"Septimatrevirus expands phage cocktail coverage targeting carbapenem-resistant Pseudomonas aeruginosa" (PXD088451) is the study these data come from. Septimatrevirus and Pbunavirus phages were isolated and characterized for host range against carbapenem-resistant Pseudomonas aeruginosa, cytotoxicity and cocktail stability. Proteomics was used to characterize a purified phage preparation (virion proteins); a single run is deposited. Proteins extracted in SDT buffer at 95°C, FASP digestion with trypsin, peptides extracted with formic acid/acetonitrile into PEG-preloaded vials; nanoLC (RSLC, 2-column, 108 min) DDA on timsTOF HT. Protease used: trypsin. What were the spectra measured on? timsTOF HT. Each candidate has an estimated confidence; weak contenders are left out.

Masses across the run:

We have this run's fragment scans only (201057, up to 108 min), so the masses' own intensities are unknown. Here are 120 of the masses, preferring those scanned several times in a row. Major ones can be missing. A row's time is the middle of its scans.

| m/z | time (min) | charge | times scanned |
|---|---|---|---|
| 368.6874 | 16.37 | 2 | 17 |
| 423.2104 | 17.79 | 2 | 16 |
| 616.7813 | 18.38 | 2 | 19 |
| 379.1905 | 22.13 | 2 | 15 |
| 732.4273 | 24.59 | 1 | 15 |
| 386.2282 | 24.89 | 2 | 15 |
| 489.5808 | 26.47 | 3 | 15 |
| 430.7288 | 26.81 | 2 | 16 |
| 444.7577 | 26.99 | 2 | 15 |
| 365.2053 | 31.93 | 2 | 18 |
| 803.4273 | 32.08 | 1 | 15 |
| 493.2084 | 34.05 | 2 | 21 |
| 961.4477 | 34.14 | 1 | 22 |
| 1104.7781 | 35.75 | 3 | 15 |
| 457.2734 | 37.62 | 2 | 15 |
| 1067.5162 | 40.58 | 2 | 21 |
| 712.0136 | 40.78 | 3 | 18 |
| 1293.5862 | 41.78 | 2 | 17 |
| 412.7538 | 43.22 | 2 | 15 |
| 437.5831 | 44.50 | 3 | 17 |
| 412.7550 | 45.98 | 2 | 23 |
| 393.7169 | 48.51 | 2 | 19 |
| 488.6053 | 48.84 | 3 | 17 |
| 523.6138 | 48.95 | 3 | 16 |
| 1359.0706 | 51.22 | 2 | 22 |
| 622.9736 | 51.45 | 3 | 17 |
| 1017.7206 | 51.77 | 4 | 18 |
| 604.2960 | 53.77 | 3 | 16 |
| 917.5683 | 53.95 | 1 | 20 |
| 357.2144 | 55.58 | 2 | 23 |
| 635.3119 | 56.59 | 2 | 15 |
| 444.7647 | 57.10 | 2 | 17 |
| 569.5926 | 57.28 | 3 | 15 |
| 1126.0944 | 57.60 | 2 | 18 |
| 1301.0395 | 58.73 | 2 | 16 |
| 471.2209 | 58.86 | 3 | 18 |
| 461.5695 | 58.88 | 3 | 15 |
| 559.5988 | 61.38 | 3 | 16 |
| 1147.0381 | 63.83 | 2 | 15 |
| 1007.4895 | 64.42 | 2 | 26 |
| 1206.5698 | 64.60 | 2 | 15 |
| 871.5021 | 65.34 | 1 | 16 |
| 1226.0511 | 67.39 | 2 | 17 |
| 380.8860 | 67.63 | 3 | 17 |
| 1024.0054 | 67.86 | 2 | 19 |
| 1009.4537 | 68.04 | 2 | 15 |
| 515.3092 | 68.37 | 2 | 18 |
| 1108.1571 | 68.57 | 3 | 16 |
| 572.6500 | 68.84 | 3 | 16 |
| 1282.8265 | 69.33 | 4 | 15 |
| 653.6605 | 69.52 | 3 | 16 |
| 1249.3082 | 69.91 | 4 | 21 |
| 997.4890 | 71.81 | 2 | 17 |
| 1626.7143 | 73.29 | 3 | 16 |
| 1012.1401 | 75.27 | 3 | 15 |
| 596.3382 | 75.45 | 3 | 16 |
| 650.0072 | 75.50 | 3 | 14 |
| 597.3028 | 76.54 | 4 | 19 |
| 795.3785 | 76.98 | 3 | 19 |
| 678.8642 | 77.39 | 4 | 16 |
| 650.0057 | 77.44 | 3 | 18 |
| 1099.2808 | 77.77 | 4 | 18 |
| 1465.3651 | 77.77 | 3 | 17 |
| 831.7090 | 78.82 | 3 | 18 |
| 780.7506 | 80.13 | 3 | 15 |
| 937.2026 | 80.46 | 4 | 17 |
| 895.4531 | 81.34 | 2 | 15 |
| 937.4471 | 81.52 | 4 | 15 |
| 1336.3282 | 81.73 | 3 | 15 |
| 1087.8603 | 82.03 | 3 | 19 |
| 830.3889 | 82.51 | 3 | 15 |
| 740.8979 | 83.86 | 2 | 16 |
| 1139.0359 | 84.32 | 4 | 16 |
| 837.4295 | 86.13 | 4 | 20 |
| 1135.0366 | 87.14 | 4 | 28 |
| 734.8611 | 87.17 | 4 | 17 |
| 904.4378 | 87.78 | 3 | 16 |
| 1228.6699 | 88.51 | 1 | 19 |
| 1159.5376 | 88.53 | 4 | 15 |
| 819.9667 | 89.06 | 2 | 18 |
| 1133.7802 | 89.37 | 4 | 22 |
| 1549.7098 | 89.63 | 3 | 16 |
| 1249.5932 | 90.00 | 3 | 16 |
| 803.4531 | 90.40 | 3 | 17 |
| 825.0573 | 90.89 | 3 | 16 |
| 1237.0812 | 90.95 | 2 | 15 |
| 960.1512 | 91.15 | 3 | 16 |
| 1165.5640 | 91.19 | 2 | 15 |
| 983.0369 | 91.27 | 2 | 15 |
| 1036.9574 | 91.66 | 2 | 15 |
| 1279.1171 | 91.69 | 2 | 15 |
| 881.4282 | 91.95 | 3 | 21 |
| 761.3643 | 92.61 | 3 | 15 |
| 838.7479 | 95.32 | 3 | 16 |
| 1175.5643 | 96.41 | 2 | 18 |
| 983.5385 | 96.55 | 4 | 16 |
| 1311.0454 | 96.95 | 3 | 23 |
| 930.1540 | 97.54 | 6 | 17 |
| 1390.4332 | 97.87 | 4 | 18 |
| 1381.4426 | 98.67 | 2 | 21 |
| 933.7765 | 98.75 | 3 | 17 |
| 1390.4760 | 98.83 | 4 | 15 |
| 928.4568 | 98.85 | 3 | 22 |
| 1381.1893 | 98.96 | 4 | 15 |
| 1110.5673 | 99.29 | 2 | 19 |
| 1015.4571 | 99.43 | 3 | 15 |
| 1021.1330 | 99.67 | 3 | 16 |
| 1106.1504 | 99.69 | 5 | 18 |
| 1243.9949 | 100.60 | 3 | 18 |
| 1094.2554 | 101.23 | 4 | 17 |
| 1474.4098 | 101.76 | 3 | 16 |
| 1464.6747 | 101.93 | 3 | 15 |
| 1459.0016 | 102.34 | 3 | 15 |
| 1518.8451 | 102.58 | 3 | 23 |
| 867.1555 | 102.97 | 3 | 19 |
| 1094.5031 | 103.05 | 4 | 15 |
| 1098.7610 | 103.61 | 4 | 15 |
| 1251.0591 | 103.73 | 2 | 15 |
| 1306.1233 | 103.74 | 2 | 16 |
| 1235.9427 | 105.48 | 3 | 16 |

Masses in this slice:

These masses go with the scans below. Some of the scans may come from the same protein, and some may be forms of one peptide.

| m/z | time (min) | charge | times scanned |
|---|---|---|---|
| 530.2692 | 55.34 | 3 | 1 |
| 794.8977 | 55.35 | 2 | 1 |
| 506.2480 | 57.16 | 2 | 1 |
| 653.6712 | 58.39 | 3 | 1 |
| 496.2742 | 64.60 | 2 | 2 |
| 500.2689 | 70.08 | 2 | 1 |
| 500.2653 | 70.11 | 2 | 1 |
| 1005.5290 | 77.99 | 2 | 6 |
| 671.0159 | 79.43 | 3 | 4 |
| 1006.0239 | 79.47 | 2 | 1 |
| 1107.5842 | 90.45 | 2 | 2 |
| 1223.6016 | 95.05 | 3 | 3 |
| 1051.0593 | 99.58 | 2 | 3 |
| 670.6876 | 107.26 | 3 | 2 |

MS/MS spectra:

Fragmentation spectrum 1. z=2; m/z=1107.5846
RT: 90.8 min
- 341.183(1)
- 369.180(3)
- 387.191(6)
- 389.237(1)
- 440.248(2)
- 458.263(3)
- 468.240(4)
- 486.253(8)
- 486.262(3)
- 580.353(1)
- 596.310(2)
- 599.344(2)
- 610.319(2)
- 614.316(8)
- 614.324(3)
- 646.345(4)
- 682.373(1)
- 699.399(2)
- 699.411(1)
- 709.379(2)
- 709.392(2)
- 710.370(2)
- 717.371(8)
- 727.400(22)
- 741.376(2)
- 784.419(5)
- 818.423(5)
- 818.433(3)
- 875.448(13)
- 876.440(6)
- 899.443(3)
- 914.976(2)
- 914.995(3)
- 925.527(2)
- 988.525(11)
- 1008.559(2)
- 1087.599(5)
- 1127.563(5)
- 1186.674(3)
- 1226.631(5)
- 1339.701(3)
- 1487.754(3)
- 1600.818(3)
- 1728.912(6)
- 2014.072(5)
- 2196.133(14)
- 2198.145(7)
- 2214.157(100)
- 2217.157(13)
Marked peaks:
y3 +ELK	389.237
y5 +EQ	646.345
y6 +A	717.371
y7 +T	818.423
y8 +G	875.448
y9 +L	988.525
y10 +V	1087.599
y11 +V	1186.674
y14 +GDE	1487.754
y15 +L	1600.818
y16 +Q	1728.912
y19 +SVV	2014.072
b4	387.191
b5 +V	486.253
b6 +Q	614.316
b7 +L	727.400
b8 +G	784.419
b9 +D	899.443
b11 +EV	1127.563
b12 +V	1226.631
b13 +L	1339.701
b4-H2O	369.180
b5-H2O	468.240
b6-H2O	596.310
b7-H2O	709.392
b7-NH3	710.370
a5	458.263
a7	699.399
p	2214.157
Candidate: AESVVQLGDEVVLGTAEQELK - 99%

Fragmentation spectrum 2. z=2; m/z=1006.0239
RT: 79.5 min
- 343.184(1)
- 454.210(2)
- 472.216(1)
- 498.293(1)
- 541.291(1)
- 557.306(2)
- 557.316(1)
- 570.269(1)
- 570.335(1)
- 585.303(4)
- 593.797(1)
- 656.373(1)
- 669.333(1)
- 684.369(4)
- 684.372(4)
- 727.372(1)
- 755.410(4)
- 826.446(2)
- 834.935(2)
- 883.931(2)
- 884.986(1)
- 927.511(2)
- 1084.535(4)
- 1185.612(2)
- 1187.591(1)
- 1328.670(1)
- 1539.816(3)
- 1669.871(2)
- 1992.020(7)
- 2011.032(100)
Marked peaks:
y9	1084.535
y14	1539.816
y15²⁺ +E	834.935
b4	472.216
b5 +L	585.303
b6 +V	684.372
b7 +A	755.410
b8 +A	826.446
b4-H2O	454.210
a5	557.306
a6	656.373
p	2011.032
Candidate: WGVELVAATPFN[Deamidated]HQVDVK - 65%; alternatively WGVELVAATPFNHQ[Deamidated]VDVK - 15%; alternatively none of these - 20%

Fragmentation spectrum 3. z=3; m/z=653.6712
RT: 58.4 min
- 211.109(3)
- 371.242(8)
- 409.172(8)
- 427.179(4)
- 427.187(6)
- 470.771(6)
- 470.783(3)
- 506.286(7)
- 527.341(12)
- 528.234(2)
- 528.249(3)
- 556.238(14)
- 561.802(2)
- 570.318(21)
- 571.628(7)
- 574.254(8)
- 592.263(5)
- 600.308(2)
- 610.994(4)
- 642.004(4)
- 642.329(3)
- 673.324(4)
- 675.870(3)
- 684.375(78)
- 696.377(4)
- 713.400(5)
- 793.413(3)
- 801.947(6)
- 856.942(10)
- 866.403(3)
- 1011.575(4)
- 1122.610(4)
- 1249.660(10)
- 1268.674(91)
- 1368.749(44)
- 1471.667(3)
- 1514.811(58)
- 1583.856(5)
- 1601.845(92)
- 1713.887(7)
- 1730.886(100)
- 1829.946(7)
Marked peaks:
y3 +PVR	371.242
y4 +R	527.341
y6 +AD	713.400
y8²⁺ +NI	470.771
y9 +A	1011.575
y9²⁺	506.286
y10²⁺ +Q	570.318
y11 +E	1268.674
y12²⁺ +V	684.375
y13 +F	1514.811
y14 +S	1601.845
y15 +E	1730.886
y16 +V	1829.946
b5	592.263
y6-NH3	696.377
y10-NH3	1122.610
y10-NH3²⁺	561.802
y15-H2O²⁺	856.942
b2-H2O	211.109
b4-H2O	427.179
b5-H2O	574.254
b6-H2O	673.324
Candidate: EVESFVEQANIADRPVR - 99%

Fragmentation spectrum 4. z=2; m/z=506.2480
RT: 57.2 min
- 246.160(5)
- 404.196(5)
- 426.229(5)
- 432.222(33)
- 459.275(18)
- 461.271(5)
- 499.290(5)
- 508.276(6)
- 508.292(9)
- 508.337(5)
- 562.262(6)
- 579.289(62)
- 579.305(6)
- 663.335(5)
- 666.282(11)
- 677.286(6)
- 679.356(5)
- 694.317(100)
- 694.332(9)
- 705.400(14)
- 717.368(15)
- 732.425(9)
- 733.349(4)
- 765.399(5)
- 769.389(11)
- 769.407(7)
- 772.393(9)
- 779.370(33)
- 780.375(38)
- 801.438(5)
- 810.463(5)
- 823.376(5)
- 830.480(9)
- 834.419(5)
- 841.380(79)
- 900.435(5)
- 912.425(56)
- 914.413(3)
Marked peaks:
y2 +AR	246.160
y4 +GE	432.222
y5 +F	579.289
y6 +D	694.317
y7 +F	841.380
y8 +A	912.425
y6-NH3	677.286
y7-H2O	823.376
b5-H2O	562.262
Candidate: VAFDFGEAR - 99%

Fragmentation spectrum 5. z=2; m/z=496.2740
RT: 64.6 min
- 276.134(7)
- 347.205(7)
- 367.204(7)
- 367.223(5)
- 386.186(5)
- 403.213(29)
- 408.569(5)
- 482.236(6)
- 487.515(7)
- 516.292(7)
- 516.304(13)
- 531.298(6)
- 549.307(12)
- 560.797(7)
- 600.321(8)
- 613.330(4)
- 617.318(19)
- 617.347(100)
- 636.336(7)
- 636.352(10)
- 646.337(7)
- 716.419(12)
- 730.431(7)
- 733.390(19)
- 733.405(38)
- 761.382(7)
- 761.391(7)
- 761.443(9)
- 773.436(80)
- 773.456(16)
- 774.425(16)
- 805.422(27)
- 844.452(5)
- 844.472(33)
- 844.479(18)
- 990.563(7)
Marked peaks:
y3 +PMR	403.213
y4 +L	516.292
y5 +T	617.347
y6 +V	716.419
y7 +G	773.436
y8 +A	844.472
b3 +FAG	276.134
y3-NH3	386.186
y5-NH3	600.321
Candidate: FAGVTLPMR - 99%

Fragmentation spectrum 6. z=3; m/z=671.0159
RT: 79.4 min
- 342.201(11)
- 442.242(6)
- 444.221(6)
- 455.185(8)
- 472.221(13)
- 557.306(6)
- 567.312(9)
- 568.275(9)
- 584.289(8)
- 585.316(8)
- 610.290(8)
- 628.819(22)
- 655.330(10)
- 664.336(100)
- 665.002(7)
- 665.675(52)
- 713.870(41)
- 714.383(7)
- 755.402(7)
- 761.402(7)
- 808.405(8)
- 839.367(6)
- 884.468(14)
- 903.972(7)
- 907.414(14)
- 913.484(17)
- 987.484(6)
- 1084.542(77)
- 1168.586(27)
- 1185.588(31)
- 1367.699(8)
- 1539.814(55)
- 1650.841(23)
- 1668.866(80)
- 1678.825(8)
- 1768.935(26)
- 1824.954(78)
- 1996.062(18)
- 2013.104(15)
Marked peaks:
y8	987.484
y9 +P	1084.542
y10 +T	1185.588
y11²⁺ +A	628.819
y12²⁺ +A	664.336
y13²⁺ +V	713.870
y14 +L	1539.814
y15 +E	1668.866
y16²⁺ +V	884.468
y17 +G	1824.954
b4	472.221
b7 +LVA	755.402
b15	1650.841
y10-H2O²⁺	584.289
y12-H2O²⁺	655.330
y14-H2O²⁺	761.402
y17-H2O²⁺	903.972
a4	444.221
p-H2O³⁺	665.002
int(VEL)	342.201
Candidate: WGVELVAATPFN[Deamidated]HQVDVK - 75%; alternatively WGVELVAATPFNHQ[Deamidated]VDVK - 15%

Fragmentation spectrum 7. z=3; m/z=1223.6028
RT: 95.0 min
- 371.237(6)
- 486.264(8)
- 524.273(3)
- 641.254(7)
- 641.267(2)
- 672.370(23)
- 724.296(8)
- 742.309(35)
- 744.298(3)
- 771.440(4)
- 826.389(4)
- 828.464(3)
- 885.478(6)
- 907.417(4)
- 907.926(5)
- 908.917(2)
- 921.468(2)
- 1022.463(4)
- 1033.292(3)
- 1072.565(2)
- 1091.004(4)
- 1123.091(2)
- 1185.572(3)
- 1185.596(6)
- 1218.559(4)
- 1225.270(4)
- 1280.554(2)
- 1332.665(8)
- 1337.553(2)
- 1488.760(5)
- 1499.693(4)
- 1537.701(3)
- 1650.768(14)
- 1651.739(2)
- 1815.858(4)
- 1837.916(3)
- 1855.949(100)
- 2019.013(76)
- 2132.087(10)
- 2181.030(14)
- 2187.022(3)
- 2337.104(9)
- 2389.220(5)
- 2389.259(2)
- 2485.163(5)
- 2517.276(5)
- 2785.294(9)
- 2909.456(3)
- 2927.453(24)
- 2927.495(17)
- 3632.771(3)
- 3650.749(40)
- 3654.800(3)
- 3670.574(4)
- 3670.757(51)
Marked peaks:
y3 +PVR	371.237
y4 +D	486.264
y6 +SV	672.370
y7 +V	771.440
y8 +G	828.464
y9 +G	885.478
y11 +NW	1185.596
y12 +F	1332.665
y14 +GV	1488.760
y18	1855.949
y19 +Y	2019.013
y20 +I	2132.087
y21²⁺ +L	1123.091
y23 +GS	2389.220
y24 +Q	2517.276
y28	2927.453
b5	641.254
b6 +T	742.309
b11	1280.554
b12 +G	1337.553
b14 +SL	1537.701
b15 +I	1650.768
b20	2181.030
b22 +GV	2337.104
y18-H2O	1837.916
y28-H2O	2909.456
b6-H2O	724.296
Candidate: YEGQYTPPSEQGSLIYPGNVGVFNWGGVSVDPVR - 99%

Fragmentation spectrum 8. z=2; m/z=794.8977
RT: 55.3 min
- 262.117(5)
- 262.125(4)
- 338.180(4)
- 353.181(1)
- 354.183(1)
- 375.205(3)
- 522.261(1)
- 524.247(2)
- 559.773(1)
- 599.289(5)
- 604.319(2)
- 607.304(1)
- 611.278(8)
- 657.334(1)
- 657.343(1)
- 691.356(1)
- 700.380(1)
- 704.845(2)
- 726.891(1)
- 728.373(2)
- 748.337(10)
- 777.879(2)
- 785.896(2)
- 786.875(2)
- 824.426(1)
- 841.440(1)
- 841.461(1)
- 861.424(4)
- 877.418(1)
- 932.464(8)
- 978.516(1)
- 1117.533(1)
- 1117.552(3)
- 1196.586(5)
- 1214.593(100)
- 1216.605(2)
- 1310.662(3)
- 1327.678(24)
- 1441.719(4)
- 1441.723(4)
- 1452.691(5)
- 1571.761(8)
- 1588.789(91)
Marked peaks:
y2 +YR	338.180
y4 +GE	524.247
y5 +S	611.278
y6 +H	748.337
y7 +L	861.424
y8 +A	932.464
y10 +GQ	1117.533
y11 +P	1214.593
y12 +L	1327.678
y13 +N	1441.719
b2 +FN	262.117
b3 +L	375.205
b6 +PGQ	657.334
b7 +A	728.373
b8 +L	841.461
b9 +H	978.516
y11-H2O	1196.586
y11-NH3²⁺	599.289
y12-NH3	1310.662
b8-NH3	824.426
a7	700.380
p-H2O²⁺	785.896
p	1588.789
int(PGQALH)	604.319
Candidate: FNLPGQALHSGEYR - 99%

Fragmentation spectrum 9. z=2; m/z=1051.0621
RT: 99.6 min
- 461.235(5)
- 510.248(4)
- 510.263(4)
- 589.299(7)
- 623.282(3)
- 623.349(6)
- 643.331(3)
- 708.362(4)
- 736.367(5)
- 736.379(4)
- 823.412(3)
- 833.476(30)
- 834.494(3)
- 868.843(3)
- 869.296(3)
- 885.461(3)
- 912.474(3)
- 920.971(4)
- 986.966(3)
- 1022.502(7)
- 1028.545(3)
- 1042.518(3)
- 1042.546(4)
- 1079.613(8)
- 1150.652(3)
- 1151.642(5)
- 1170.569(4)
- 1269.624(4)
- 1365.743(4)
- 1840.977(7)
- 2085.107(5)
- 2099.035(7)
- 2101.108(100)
Marked peaks:
y4	510.263
y5 +L	623.349
y7 +PI	833.476
y9 +FV	1079.613
y10 +A	1150.652
y12 +SQ	1365.743
y16²⁺	885.461
y17 +A	1840.977
y17²⁺	920.971
b4	461.235
b6 +GA	589.299
b7 +F	736.367
b8 +S	823.412
b10 +QA	1022.502
y17-NH3²⁺	912.474
p-NH3²⁺	1042.546
p	2101.108
Candidate: IFAEGAFSQAFVPILAEYK - 99%

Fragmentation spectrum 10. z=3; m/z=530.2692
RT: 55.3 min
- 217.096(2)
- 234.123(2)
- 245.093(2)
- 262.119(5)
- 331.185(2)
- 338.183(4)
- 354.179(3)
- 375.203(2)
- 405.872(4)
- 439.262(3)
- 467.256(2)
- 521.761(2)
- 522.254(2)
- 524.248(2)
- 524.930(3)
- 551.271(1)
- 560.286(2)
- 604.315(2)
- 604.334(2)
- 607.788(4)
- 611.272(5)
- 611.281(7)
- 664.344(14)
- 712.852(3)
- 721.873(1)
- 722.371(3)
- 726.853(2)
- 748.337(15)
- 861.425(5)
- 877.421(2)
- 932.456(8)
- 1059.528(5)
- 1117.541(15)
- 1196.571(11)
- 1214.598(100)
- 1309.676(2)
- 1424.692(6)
Same neutral mass as scan 8, in a different charge state and at about the same time. The peaks in common include scan 8's y2, y4, y5, y6, y7, y8, y10 and y11.
Marked peaks:
y2 +YR	338.183
y4 +GE	524.248
y5 +S	611.281
y6 +H	748.337
y7 +L	861.425
y8 +A	932.456
y10 +GQ	1117.541
y11 +P	1214.598
y12²⁺ +L	664.344
b2 +FN	262.119
b3 +L	375.203
y9-H2O²⁺	521.761
y9-NH3²⁺	522.254
y11-H2O	1196.571
y12-H2O	1309.676
y13-NH3	1424.692
y13-NH3²⁺	712.852
b2-NH3	245.093
a2	234.123
int(PGQA)	354.179
Candidate: FNLPGQALHSGEYR - 99%

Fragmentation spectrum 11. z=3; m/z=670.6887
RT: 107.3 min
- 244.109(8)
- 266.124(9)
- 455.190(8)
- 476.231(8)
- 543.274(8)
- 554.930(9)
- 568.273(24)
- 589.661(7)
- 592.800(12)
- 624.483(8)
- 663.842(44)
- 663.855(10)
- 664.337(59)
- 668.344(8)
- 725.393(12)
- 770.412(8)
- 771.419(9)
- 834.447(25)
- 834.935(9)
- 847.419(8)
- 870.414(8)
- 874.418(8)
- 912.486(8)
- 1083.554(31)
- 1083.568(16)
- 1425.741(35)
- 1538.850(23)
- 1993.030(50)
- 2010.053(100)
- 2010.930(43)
Marked peaks:
y6	725.393
y9 +PFN	1083.554
y10²⁺ +T	592.800
y12²⁺ +AA	663.842
y13 +V	1425.741
y14 +L	1538.850
y15²⁺ +E	834.447
y17²⁺ +GV	912.486
b2 +WG	244.109
b16-NH3²⁺	874.418
p	2010.053
Candidate: WGVELVAATPFNHQVDVK - 99%

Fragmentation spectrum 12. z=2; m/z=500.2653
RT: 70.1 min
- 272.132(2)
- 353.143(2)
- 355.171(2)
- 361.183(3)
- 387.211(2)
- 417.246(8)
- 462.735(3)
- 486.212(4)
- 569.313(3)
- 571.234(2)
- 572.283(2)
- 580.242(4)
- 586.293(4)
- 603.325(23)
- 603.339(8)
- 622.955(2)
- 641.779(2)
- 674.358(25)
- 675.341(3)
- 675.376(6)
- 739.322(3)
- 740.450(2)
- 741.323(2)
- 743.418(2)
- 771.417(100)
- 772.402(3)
Marked peaks:
y3 +LER	417.246
y4 +W	603.325
y5 +A	674.358
y6 +P	771.417
y4-NH3	586.293
Candidate: DLPAWLER - 95%

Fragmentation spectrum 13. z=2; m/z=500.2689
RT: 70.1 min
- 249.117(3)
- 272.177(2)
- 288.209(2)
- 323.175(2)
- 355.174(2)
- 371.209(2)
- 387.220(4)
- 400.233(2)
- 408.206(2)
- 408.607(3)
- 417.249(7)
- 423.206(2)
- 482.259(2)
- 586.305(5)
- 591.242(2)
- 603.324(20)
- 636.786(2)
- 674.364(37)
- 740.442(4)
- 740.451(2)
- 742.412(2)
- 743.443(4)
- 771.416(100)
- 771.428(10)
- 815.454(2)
Same precursor as scan 12 and at about the same time. Recurring here: scan 12's y3, y4, y5 and y6.
Marked peaks:
y3 +LER	417.249
y4 +W	603.324
y5 +A	674.364
y6 +P	771.416
y4-NH3	586.305
int(PAW)	355.174
int(AWL)	371.209
Candidate: DLPAWLER - 99%

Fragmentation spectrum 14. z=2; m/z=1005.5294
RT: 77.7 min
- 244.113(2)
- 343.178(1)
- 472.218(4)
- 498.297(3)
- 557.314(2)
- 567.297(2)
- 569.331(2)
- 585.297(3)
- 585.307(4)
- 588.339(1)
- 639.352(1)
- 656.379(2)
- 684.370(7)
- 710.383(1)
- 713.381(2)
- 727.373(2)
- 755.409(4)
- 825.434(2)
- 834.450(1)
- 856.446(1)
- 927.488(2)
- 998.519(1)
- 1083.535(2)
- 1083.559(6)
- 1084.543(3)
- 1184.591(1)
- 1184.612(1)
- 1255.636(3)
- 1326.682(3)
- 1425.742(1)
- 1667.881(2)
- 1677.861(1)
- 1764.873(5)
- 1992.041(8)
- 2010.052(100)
The same neutral mass as scan 11, in a different charge state, but 30 min earlier. Recurring here: that scan's b2, y9, y13 and y15²⁺.
Marked peaks:
y5	588.339
y9	1083.559
y10 +T	1184.612
y11 +A	1255.636
y12 +A	1326.682
y13 +V	1425.742
y13²⁺	713.381
y15 +EL	1667.881
y15²⁺	834.450
b2 +WG	244.113
b3 +V	343.178
b4 +E	472.218
b5 +L	585.307
b6 +V	684.370
b7 +A	755.409
b9 +AT	927.488
b15²⁺	825.434
b16 +D	1764.873
b5-H2O	567.297
a6	656.379
p	2010.052
Candidate: WGVELVAATPFNHQVDVK - 99%

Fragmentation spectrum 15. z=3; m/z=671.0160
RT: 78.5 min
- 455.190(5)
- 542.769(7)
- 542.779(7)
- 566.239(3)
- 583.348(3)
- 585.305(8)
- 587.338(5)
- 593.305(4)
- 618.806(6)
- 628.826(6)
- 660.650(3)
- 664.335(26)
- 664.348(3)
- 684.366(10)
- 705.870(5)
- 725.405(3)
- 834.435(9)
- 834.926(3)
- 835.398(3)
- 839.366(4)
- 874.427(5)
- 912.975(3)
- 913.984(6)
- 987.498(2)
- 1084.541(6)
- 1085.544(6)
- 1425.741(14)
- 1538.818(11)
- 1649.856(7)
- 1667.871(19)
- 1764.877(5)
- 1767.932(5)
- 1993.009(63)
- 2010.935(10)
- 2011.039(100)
Relative to scan 11, the neutral mass is about 0.98 Da heavier. Recurring here: that scan's y6. Moved by the same mass, divided by the ion's charge: scan 11's y9 to 1084.541, y10²⁺ to 593.305, y12²⁺ to 664.335, y15²⁺ to 834.926, y17²⁺ to 912.975.
Marked peaks:
y6	725.405
y8 +FN[Deamidated]	987.498
y9 +P	1084.541
y9²⁺	542.779
y10²⁺ +T	593.305
y11²⁺ +A	628.826
y12²⁺ +A	664.335
y15²⁺ +ELV	834.926
y16 +V	1767.932
y17²⁺ +G	912.975
b5	585.305
b6 +V	684.366
b16-H2O²⁺	874.427
p	2011.039
y9 13C	1085.544
Candidate: WGVELVAATPFN[Deamidated]HQVDVK - 90%

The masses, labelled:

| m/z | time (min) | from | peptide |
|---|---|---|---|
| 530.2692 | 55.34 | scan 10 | FNLPGQALHSGEYR |
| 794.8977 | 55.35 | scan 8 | FNLPGQALHSGEYR |
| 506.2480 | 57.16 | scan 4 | VAFDFGEAR |
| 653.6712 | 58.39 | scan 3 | EVESFVEQANIADRPVR |
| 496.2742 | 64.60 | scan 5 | FAGVTLPMR |
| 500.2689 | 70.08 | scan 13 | DLPAWLER |
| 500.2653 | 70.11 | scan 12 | DLPAWLER |
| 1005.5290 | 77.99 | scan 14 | WGVELVAATPFNHQVDVK |
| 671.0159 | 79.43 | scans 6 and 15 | WGVELVAATPFN[Deamidated]HQVDVK |
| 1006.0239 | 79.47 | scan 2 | WGVELVAATPFN[Deamidated]HQVDVK (uncertain) |
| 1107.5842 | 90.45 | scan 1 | AESVVQLGDEVVLGTAEQELK |
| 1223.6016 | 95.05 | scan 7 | YEGQYTPPSEQGSLIYPGNVGVFNWGGVSVDPVR |
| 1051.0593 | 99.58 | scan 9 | IFAEGAFSQAFVPILAEYK |
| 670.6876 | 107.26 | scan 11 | WGVELVAATPFNHQVDVK |